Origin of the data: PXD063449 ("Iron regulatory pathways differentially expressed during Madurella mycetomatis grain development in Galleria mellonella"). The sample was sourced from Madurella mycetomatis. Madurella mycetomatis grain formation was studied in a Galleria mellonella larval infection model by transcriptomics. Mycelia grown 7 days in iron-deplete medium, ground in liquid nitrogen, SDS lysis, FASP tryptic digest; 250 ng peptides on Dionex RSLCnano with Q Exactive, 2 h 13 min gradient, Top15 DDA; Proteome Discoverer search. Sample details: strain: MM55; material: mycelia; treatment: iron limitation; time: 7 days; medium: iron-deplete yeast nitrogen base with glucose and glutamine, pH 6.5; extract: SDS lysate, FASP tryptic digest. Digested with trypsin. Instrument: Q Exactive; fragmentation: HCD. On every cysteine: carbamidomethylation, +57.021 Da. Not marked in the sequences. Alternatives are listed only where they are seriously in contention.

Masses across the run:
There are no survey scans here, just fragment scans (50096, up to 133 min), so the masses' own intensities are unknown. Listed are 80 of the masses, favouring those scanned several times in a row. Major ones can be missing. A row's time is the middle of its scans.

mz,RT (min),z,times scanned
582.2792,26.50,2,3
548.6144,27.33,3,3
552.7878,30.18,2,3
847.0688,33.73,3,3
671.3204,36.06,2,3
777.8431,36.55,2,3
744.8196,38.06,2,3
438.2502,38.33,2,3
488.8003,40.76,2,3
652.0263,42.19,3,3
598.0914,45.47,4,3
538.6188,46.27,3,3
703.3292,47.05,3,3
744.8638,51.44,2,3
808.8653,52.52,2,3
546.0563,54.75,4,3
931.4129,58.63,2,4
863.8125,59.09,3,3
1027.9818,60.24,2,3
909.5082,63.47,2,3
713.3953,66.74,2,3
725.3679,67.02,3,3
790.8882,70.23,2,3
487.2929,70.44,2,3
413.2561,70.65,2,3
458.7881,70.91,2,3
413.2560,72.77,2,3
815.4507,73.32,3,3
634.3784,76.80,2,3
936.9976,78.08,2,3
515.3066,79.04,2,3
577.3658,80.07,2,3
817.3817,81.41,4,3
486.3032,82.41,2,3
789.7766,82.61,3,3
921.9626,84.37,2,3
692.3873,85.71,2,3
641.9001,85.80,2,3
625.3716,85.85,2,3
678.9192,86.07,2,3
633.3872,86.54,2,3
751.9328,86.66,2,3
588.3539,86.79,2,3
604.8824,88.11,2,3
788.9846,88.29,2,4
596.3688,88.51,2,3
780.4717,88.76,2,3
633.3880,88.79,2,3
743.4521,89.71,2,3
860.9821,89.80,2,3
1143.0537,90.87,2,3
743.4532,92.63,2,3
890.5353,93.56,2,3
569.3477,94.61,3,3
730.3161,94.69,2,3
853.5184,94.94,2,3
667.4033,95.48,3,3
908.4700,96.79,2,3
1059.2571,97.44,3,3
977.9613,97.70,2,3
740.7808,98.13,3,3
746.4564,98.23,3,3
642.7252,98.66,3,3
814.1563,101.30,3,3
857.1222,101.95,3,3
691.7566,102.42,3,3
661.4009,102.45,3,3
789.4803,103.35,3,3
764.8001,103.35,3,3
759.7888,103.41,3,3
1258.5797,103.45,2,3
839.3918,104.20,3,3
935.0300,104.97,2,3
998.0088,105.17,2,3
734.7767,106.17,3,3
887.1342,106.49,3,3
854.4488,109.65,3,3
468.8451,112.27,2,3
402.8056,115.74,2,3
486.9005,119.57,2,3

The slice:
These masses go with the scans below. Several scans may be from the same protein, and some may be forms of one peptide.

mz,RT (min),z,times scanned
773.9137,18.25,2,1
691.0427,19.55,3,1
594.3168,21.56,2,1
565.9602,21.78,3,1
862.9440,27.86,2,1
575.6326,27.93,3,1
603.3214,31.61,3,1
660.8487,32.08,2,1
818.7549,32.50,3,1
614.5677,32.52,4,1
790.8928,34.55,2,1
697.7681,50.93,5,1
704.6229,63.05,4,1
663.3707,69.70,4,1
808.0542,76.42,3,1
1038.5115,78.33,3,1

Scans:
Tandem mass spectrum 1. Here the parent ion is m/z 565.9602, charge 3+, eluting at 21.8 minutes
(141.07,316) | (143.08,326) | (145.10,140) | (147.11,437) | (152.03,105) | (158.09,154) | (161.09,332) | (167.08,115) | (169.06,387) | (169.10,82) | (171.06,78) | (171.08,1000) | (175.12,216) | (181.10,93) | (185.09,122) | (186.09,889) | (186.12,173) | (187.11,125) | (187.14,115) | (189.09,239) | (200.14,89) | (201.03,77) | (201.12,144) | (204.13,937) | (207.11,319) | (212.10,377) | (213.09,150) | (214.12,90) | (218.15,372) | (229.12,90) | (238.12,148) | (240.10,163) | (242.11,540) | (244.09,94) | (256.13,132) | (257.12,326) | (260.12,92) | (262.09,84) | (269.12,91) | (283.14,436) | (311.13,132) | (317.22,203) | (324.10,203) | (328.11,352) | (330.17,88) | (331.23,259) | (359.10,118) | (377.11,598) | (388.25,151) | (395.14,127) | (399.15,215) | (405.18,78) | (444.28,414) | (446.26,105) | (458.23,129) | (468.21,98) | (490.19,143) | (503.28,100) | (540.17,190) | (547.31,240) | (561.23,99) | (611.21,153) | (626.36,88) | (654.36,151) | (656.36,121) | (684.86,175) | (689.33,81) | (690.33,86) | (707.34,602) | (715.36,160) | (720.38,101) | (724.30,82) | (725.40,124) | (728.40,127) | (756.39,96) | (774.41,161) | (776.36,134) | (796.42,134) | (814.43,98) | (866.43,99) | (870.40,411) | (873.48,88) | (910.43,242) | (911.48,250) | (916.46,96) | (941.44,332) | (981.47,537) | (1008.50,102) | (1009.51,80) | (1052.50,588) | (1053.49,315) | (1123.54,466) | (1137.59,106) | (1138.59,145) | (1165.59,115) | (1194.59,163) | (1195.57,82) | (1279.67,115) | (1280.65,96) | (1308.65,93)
Proposed peptides: {"ANAAATERPVPDDAIGK": "99%"}
Peak labels: 147.11: y1+, 204.13: y2+, 317.22: y3+, 388.25: y4+, 503.28: y5+, 715.36: y7+, 814.43: y8+, 911.48: y9+, 684.86: y13++, 720.38: y14++, 186.09: b2+, 257.12: b3+, 690.33: b14++, 186.12: y2-H2O+, 187.11: y2-NH3+, 796.42: y8-H2O+, 1279.67: y12-H2O+, 1280.65: y12-NH3+, 169.06: b2-NH3+, 240.10: b3-NH3+, 311.13: b4-NH3+, 158.09: a2+, 214.12: int AAA, 328.11: int PDD, 399.15: int PDDA, 458.23: int ATER

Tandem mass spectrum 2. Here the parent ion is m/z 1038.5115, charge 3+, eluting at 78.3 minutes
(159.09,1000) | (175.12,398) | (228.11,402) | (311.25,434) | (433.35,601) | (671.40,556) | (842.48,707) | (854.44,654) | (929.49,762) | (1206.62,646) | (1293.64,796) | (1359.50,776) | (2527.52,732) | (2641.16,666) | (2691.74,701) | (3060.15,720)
Proposed peptides: {"WLVTEKDIVCGLGTDMSGGYSPSVLEAAR isolated at M+2": "60%", "other": "40%"}
Peak labels: 175.12: y1+, 842.48: y8+, 929.49: y9+, 1206.62: y12+, 1293.64: y13+, 854.44: b7-H2O+, 159.09: immonium W

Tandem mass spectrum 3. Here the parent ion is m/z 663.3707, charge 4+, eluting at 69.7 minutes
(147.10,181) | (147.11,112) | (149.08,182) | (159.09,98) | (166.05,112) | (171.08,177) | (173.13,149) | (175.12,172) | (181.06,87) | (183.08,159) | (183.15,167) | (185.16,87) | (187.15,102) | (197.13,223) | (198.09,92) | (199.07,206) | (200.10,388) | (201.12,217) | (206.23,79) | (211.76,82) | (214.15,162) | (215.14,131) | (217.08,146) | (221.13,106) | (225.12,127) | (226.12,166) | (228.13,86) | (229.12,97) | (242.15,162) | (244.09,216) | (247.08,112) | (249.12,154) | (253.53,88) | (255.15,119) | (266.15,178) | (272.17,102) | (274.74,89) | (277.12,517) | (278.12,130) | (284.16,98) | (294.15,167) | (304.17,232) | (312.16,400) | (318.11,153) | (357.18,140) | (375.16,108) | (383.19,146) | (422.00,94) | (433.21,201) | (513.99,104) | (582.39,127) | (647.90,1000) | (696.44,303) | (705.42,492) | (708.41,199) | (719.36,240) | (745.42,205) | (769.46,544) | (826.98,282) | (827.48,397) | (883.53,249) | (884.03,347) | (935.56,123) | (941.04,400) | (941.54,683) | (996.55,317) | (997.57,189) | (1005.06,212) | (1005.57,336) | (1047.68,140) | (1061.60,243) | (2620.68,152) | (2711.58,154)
Proposed peptides: {"ESIAQIQDLDKDMVLVRPIITPR": "99%"}
Peak labels: 175.12: y1+, 272.17: y2+, 696.44: y6+, 582.39: y10++, 647.90: y11++, 705.42: y12++, 769.46: y13++, 826.98: y14++, 883.53: y15++, 941.04: y16++, 1005.06: y17++, 1061.60: y18++, 217.08: b2+, 255.15: y2-NH3+, 1047.68: y9-NH3+, 996.55: y17-NH3++, 199.07: b2-H2O+, 312.16: b3-H2O+, 383.19: b4-H2O+, 357.18: int IQD, 827.48: y14++ isotope, 884.03: y15++ isotope, 941.54: y16++ isotope, 1005.57: y17++ isotope

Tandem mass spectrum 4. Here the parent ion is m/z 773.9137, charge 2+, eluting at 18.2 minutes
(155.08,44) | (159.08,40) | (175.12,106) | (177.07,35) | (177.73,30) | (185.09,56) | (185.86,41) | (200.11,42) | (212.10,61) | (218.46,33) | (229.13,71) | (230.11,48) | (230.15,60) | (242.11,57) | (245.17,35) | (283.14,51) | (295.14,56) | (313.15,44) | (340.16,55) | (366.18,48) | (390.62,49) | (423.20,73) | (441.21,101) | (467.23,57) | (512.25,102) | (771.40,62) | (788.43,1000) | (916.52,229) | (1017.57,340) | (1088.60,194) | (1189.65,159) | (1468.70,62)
Proposed peptides: {"GAAGTTATKPVTSSAAR": "90%"}
Peak labels: 175.12: y1+, 788.43: y8+, 916.52: y9+, 1017.57: y10+, 1088.60: y11+, 1189.65: y12+, 200.11: b3+, 229.13: y2-NH3+, 771.40: y8-NH3+, 340.16: b5-H2O+, 441.21: b6-H2O+, 512.25: b7-H2O+, 159.08: int GT, 212.10: int AGT-H2O, 230.11: int AGT, 230.15: int TK

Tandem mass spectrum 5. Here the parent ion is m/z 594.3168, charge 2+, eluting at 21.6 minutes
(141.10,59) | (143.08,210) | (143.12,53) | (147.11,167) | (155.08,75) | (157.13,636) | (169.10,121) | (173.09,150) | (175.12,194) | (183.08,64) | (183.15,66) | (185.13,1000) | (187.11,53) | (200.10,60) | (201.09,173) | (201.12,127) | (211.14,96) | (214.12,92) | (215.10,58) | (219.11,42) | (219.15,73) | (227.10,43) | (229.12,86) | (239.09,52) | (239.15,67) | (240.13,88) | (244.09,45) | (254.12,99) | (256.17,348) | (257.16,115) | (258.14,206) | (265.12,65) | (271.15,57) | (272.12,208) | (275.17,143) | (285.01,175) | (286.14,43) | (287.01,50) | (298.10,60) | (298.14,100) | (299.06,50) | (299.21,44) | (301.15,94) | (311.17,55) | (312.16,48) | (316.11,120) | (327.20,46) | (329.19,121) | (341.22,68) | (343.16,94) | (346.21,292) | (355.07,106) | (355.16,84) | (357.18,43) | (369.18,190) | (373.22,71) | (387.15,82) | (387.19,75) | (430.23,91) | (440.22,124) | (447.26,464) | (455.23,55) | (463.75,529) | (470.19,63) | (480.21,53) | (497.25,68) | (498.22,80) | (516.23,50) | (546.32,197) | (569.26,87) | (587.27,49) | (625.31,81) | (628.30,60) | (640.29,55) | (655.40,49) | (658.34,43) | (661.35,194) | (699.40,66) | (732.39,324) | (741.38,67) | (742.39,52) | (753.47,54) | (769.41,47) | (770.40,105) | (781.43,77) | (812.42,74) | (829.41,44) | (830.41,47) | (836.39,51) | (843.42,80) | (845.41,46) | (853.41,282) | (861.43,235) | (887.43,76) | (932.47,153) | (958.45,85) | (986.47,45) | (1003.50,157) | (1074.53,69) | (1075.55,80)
Proposed peptides: {"LAAAEADVTAQK": "99%"}
Peak labels: 147.11: y1+, 275.17: y2+, 346.21: y3+, 447.26: y4+, 546.32: y5+, 661.35: y6+, 732.39: y7+, 861.43: y8+, 932.47: y9+, 1003.50: y10+, 1074.53: y11+, 185.13: b2+, 256.17: b3+, 327.20: b4+, 741.38: b8+, 257.16: y2-H2O+, 258.14: y2-NH3+, 430.23: y4-NH3+, 843.42: y8-H2O+, 986.47: y10-NH3+, 157.13: a2+, 299.21: a4+, 143.08: int AA, 155.08: int TA-H2O, 173.09: int TA, 183.08: int AE-H2O, 187.11: int DV-CO, 200.10: int AQ, 201.09: int AE, 201.12: int VT, 214.12: int AAA, 215.10: int DV, 272.12: int AAE, 286.14: int ADV, 298.10: int EAD-H2O, 301.15: int TAQ, 316.11: int EAD, 343.16: int AAAE, 387.15: int AEAD, 387.19: int ADVT, 1075.55: y11+ isotope

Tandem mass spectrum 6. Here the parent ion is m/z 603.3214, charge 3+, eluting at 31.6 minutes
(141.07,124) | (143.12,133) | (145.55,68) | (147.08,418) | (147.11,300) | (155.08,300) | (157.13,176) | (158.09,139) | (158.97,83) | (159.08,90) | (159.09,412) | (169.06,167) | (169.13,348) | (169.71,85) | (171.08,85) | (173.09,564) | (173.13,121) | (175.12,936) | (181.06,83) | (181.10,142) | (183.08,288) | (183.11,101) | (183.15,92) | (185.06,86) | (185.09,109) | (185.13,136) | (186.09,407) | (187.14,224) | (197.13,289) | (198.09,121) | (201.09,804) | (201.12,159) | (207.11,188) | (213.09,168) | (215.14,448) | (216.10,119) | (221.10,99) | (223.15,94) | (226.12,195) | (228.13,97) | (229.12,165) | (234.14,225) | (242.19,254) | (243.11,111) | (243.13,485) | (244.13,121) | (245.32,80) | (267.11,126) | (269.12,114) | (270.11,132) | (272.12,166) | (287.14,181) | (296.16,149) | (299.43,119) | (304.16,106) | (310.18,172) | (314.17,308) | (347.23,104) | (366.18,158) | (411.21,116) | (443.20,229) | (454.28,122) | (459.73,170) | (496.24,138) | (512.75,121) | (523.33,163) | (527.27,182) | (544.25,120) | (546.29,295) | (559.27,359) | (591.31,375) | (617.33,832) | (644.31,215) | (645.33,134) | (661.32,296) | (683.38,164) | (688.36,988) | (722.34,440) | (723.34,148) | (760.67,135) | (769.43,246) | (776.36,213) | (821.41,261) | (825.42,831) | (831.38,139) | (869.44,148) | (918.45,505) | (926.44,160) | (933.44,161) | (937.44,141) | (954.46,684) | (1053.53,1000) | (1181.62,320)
Proposed peptides: {"EALEALKVEHAAEIER": "99%"}
Peak labels: 175.12: y1+, 304.16: y2+, 546.29: y4+, 617.33: y5+, 688.36: y6+, 825.42: y7+, 954.46: y8+, 1053.53: y9+, 527.27: y9++, 1181.62: y10+, 591.31: y10++, 683.38: y12++, 201.09: b2+, 314.17: b3+, 158.09: y1-NH3+, 287.14: y2-NH3+, 937.44: y8-NH3+, 183.08: b2-H2O+, 296.16: b3-H2O+, 496.24: b5-H2O+, 173.09: a2+, 157.13: int AL-CO, 185.13: int AL, 201.12: int VE-CO, 215.14: int LE-CO, 229.12: int VE, 242.19: int LK, 243.13: int LE, 267.11: int EH, 272.12: int AAE

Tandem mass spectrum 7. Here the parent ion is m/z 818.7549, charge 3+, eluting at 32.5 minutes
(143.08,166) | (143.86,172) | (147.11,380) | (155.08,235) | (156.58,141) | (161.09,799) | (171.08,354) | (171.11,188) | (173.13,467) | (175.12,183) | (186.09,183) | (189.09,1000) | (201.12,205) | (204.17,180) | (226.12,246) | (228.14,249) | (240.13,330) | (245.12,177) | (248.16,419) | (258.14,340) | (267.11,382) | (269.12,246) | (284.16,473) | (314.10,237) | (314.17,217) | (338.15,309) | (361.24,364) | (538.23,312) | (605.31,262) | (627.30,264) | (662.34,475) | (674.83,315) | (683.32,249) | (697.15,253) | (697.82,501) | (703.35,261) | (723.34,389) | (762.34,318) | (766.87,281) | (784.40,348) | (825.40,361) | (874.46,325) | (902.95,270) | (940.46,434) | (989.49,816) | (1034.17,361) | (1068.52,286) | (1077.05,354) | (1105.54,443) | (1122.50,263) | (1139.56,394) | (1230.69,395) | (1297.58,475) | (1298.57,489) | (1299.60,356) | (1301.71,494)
Proposed peptides: {"TSLGSLQAEHEAKLDEAQANLTK": "90%"}
Peak labels: 147.11: y1+, 248.16: y2+, 361.24: y3+, 874.46: y8+, 989.49: y9+, 1230.69: y11+, 1301.71: y12+, 784.40: y14++, 1077.05: y20++, 189.09: b2+, 1068.52: y20-NH3++, 171.08: b2-H2O+, 284.16: b3-H2O+, 161.09: a2+, 240.13: int SLG-H2O, 258.14: int SLG, 338.15: int AEH

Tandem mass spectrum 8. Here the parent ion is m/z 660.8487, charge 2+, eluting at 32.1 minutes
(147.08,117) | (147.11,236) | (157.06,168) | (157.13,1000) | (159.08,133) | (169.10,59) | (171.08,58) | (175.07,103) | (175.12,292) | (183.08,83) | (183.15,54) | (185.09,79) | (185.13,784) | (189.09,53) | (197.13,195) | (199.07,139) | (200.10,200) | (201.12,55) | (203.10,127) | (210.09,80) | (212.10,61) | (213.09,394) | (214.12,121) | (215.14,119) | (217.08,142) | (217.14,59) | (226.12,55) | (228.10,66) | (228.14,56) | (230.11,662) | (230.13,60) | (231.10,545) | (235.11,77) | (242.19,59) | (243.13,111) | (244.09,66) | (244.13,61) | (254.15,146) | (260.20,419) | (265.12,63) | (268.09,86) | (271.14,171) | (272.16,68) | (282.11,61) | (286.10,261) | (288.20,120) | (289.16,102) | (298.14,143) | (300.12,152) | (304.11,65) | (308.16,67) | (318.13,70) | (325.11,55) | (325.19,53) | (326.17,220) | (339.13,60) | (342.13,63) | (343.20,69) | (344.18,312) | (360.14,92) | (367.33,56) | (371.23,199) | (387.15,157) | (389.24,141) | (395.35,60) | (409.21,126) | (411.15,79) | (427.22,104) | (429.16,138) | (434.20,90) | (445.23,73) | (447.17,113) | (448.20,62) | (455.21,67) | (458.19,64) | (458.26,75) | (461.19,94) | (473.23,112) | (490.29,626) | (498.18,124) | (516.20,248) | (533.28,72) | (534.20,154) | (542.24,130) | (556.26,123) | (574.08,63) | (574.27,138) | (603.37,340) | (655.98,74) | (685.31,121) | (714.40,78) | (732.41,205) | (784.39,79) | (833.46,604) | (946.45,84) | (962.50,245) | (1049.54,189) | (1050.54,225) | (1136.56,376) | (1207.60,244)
Proposed peptides: {"LASSETEITELK": "99%"}
Peak labels: 147.11: y1+, 260.20: y2+, 389.24: y3+, 490.29: y4+, 603.37: y5+, 732.41: y6+, 833.46: y7+, 962.50: y8+, 1049.54: y9+, 1136.56: y10+, 1207.60: y11+, 185.13: b2+, 272.16: b3+, 242.19: y2-H2O+, 371.23: y3-H2O+, 714.40: y6-H2O+, 254.15: b3-H2O+, 157.13: a2+, 286.10: int SSE-H2O, 300.12: int SET-H2O, 304.11: int SSE, 318.13: int SET, 326.17: int TEI-H2O, 342.13: int ETE-H2O, 344.18: int TEI, 360.14: int ETE, 447.17: int SETE, 473.23: int ETEI, 1050.54: y9+ isotope

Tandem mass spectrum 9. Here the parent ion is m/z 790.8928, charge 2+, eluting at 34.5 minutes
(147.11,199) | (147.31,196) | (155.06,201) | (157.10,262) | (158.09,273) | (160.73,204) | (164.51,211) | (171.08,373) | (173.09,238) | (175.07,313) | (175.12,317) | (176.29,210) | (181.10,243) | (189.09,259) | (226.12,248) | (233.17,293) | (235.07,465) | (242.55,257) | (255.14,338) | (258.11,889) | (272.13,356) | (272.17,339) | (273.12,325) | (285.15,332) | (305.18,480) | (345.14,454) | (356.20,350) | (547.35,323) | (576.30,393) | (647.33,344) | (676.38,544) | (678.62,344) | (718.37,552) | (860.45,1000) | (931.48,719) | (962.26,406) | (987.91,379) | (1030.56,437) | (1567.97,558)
Proposed peptides: {"SSTSSTVAAAAAAAESAK": "99%"}
Peak labels: 147.11: y1+, 305.18: y3+, 576.30: y6+, 647.33: y7+, 718.37: y8+, 860.45: y10+, 931.48: y11+, 1030.56: y12+, 175.07: b2+, 258.11: b3-H2O+, 345.14: b4-H2O+, 285.15: int AAAA

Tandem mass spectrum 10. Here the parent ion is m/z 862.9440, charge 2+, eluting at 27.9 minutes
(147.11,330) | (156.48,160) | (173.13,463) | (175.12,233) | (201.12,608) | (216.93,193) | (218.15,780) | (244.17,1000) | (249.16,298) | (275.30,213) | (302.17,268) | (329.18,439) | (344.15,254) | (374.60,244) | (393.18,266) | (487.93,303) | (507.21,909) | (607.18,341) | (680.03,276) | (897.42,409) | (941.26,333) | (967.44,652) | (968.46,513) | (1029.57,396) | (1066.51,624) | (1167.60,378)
Proposed peptides: {"SLTEQHEAAVQALEAK": "90%"}
Peak labels: 147.11: y1+, 218.15: y2+, 1029.57: y10+, 201.12: b2+, 302.17: b3+, 967.44: b9+, 1066.51: b10+, 329.18: y3-H2O+, 173.13: a2+

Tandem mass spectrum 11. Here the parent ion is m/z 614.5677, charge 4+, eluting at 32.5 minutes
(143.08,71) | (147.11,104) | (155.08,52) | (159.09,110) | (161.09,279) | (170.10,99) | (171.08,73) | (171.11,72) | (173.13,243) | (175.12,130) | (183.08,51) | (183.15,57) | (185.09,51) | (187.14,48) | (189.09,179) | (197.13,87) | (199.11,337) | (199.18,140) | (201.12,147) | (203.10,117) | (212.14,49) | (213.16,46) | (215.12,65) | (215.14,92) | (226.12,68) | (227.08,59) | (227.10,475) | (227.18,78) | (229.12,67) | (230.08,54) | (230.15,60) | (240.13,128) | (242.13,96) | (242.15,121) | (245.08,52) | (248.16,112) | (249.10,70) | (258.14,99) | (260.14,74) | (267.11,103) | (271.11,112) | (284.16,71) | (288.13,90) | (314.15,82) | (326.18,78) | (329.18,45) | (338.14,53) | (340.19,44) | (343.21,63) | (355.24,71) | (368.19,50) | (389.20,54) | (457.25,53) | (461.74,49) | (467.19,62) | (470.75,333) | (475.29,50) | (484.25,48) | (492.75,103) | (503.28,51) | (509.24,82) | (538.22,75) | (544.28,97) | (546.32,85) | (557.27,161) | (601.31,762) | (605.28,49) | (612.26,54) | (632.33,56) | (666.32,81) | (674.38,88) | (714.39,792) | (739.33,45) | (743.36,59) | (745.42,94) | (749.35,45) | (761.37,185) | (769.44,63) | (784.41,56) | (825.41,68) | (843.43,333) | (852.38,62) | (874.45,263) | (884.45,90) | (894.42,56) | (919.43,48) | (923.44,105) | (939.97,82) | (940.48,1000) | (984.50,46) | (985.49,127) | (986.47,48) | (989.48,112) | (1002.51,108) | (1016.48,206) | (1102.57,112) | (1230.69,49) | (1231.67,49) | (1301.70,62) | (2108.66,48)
Proposed peptides: {"TSLGSLQAEHEAKLDEAQANLTK isolated at M+1": "99%"}
Peak labels: 147.11: y1+, 248.16: y2+, 475.29: y4+, 546.32: y5+, 674.38: y6+, 745.42: y7+, 874.45: y8+, 989.48: y9+, 1102.57: y10+, 1301.70: y12+, 784.41: y14++, 884.45: y16++, 189.09: b2+, 230.15: y2-H2O+, 329.18: y6-NH3++, 939.97: y17-NH3++, 171.08: b2-H2O+, 284.16: b3-H2O+, 161.09: a2+

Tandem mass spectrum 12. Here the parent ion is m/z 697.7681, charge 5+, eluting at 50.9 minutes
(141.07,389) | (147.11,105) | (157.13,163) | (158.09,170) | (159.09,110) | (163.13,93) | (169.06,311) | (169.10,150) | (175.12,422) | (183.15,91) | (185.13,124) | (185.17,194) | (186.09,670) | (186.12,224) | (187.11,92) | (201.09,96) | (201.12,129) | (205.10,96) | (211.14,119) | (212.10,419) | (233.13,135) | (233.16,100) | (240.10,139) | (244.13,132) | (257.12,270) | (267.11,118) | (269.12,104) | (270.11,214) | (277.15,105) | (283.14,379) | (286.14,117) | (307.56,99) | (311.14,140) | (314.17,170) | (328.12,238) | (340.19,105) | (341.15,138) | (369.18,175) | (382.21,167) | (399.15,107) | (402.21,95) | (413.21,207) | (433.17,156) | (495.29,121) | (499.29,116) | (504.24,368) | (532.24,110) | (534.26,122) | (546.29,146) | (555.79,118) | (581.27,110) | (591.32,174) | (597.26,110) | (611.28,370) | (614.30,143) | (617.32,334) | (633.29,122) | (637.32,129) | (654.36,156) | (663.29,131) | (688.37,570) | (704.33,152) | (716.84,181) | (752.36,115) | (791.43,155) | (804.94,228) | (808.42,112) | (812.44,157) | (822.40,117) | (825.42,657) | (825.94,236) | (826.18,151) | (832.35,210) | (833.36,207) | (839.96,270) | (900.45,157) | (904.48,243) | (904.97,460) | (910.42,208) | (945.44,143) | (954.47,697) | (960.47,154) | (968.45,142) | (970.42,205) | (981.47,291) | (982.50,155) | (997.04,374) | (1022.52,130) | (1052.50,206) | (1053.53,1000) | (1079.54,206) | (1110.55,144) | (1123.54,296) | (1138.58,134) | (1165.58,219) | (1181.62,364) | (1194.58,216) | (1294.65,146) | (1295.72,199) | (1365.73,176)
Relative to scan 6, this peptide measures about 1676.86 Da heavier. The peaks in common include scan 6's y4+, y5+, y6+, y7+, y8+, y9+, y10+ and y10++.
Proposed peptides: {"ANAAATERPVPDDAIGKEALEALKVEHAAEIER": "90%"}
Peak labels: 175.12: y1+, 546.29: y4+, 617.32: y5+, 688.37: y6+, 825.42: y7+, 413.21: y7++, 954.47: y8+, 1053.53: y9+, 1181.62: y10+, 591.32: y10++, 1365.73: y12+, 839.96: y15++, 904.48: y16++, 997.04: y18++, 1138.58: y32+++, 186.09: b2+, 257.12: b3+, 169.06: b2-NH3+, 240.10: b3-NH3+, 311.14: b4-NH3+, 611.28: b7-H2O+, 158.09: a2+, 244.13: int AAT, 314.17: int EAL, 328.12: int PDD, 399.15: int PDDA

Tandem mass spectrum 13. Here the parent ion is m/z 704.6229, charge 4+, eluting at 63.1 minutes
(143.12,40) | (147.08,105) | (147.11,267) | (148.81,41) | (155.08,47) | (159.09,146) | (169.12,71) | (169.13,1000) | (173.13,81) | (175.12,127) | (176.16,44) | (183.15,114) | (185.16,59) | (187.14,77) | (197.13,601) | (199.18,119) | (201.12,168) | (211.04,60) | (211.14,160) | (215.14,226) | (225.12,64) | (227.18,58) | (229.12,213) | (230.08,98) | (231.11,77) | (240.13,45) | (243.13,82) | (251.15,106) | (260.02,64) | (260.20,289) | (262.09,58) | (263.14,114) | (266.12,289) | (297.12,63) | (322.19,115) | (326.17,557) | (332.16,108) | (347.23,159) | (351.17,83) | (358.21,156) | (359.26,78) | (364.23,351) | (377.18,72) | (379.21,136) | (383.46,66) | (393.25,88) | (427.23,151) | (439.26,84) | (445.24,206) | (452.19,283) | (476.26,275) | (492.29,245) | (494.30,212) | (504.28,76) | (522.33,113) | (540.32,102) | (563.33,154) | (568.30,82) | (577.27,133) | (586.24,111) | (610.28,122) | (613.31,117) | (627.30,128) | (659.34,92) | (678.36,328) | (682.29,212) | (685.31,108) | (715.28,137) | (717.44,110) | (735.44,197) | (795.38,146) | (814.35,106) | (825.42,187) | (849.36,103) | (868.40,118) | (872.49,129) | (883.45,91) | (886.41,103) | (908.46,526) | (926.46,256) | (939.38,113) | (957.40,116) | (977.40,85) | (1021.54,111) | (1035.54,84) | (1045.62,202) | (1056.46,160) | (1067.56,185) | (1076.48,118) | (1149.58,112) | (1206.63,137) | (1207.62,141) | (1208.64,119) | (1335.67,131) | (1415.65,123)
Proposed peptides: not identified

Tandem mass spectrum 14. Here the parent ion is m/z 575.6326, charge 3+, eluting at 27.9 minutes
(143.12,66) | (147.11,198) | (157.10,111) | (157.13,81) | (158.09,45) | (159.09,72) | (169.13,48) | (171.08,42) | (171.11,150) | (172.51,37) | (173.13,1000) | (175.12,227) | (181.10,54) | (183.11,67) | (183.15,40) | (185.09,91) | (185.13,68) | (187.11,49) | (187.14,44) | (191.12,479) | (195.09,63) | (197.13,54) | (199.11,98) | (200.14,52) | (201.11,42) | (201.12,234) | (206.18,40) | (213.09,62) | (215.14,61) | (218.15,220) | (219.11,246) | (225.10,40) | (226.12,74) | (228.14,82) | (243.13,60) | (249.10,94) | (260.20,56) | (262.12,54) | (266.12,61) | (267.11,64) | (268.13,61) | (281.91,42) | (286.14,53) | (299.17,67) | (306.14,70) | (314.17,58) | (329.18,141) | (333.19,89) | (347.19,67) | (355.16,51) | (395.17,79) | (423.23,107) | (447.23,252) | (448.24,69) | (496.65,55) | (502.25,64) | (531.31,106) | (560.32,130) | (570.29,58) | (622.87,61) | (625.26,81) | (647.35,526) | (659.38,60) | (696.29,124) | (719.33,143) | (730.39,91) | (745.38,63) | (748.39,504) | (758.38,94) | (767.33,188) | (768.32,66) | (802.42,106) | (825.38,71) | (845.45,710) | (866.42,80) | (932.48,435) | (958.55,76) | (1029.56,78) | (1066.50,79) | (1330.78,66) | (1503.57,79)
Same neutral mass as scan 10, at another charge and at about the same time. The peaks in common include scan 10's b2+, b10+, y1+, y2+ and y10+.
Proposed peptides: {"SLTEQHEAAVQALEAK": "99%"}
Peak labels: 147.11: y1+, 218.15: y2+, 347.19: y3+, 531.31: y5+, 659.38: y6+, 1029.56: y10+, 201.12: b2+, 825.38: b7+, 1066.50: b10+, 200.14: y2-H2O+, 329.18: y3-H2O+, 183.11: b2-H2O+, 173.13: a2+, 299.17: int AVQ, 314.17: int ALE, 395.17: int EQH

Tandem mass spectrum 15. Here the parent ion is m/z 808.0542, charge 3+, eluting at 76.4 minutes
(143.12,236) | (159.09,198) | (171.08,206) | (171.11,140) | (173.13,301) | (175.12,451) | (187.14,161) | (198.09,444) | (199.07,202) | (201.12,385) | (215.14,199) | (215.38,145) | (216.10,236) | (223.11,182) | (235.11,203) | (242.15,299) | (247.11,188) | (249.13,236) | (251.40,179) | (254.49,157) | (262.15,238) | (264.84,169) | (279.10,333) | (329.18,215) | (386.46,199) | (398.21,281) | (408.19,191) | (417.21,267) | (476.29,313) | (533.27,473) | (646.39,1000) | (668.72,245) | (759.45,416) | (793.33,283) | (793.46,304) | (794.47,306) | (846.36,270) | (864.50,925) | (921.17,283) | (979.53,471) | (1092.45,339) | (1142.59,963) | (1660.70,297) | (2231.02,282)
Proposed peptides: {"KNTGAGDDSYTAVYDAFGLLTSR": "90%"}
Peak labels: 175.12: y1+, 262.15: y2+, 476.29: y4+, 646.39: y6+, 793.46: y7+, 864.50: y8+, 979.53: y9+, 1142.59: y10+, 846.36: b9+, 1092.45: b11-H2O+, 2231.02: b22-NH3+, 143.12: int AV-CO, 171.11: int AV, 187.14: int LT-CO, 198.09: int NT-H2O, 215.14: int LT, 216.10: int NT, 279.10: int YD

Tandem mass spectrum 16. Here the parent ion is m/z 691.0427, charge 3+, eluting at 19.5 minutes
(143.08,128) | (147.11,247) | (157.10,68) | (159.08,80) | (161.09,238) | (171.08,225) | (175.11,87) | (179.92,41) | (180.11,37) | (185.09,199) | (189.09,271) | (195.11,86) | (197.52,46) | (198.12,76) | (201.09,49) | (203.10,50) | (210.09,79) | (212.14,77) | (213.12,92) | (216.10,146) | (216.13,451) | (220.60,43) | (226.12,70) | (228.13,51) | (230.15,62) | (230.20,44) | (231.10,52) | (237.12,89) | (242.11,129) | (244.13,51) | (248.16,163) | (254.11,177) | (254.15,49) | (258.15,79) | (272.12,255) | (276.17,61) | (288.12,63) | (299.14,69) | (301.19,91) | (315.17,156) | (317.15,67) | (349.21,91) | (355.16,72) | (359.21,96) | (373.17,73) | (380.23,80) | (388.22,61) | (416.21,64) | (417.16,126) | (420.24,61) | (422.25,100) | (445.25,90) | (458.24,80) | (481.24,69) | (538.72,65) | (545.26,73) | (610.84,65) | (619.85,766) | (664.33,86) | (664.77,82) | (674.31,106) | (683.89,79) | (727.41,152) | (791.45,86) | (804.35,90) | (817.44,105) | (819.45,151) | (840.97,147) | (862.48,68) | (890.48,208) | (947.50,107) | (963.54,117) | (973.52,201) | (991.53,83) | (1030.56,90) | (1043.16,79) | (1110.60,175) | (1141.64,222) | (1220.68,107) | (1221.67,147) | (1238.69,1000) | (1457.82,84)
Proposed peptides: {"TSTTGGLSKPPARPTAGAATTK": "99%"}
Peak labels: 147.11: y1+, 248.16: y2+, 349.21: y3+, 175.11: y3++, 420.24: y4+, 817.44: y9+, 1141.64: y12+, 1238.69: y13+, 619.85: y13++, 683.89: y14++, 727.41: y15++, 840.97: y18++, 189.09: b2+, 230.15: y2-H2O+, 1220.68: y13-H2O+, 1221.67: y13-NH3+, 610.84: y13-H2O++, 171.08: b2-H2O+, 272.12: b3-H2O+, 373.17: b4-H2O+, 161.09: a2+, 143.08: int AA, 159.08: int TG, 185.09: int TT-H2O, 195.11: int PP, 198.12: int SK-H2O, 203.10: int TT, 216.10: int TGG, 216.13: int SK, 226.12: int AAT-H2O, 228.13: int GGL, 244.13: int AAT, 258.15: int GLS, 315.17: int GGLS, 317.15: int TTGG, 422.25: int PPAR

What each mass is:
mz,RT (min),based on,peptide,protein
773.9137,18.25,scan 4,GAAGTTATKPVTSSAAR,Uncharacterized protein (A0A175VU27)
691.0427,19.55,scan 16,TSTTGGLSKPPARPTAGAATTK,Uncharacterized protein (A0A175VU27)
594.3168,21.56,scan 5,LAAAEADVTAQK,Uncharacterized protein (A0A175VU27)
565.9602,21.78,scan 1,ANAAATERPVPDDAIGK,Uncharacterized protein (A0A175VU27)
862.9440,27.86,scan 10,SLTEQHEAAVQALEAK,Uncharacterized protein (A0A175VU27)
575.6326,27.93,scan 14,SLTEQHEAAVQALEAK,Uncharacterized protein (A0A175VU27)
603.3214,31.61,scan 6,EALEALKVEHAAEIER,Uncharacterized protein (A0A175VU27)
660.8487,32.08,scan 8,LASSETEITELK,Uncharacterized protein (A0A175VU27)
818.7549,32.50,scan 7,TSLGSLQAEHEAKLDEAQANLTK,Uncharacterized protein (A0A175VU27)
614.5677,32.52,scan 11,TSLGSLQAEHEAKLDEAQANLTK isolated at M+1,Uncharacterized protein (A0A175VU27)
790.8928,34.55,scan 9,SSTSSTVAAAAAAAESAK,Uncharacterized protein (A0A175VU27)
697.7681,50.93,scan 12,ANAAATERPVPDDAIGKEALEALKVEHAAEIER,Uncharacterized protein (A0A175VU27)
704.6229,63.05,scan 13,not assigned,-
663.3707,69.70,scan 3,ESIAQIQDLDKDMVLVRPIITPR,Probable guanine deaminase (A0A175W233)
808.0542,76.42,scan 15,KNTGAGDDSYTAVYDAFGLLTSR,Probable guanine deaminase (A0A175W233)
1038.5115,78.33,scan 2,WLVTEKDIVCGLGTDMSGGYSPSVLEAAR isolated at M+2 (uncertain),"Probable guanine deaminase (A0A175W233), if the peptide is right"

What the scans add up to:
- Scans 1, 4, 5, 6, 7, 8, 9, 10, 11, 12, 14 and 16: 10 peptides of Uncharacterized protein (MMYC01_209311, A0A175VU27). These scans cover residues 63-101, 235-252, 261-272, 289-321, 333-344, 366-388 and 403-418 of its 1205 residues.
- Scans 3 and 15: 2 peptides of Probable guanine deaminase (MMYC01_208576, A0A175W233). These scans cover residues 193-215 and 260-282 of its 472 residues. Scan 2 may belong here too.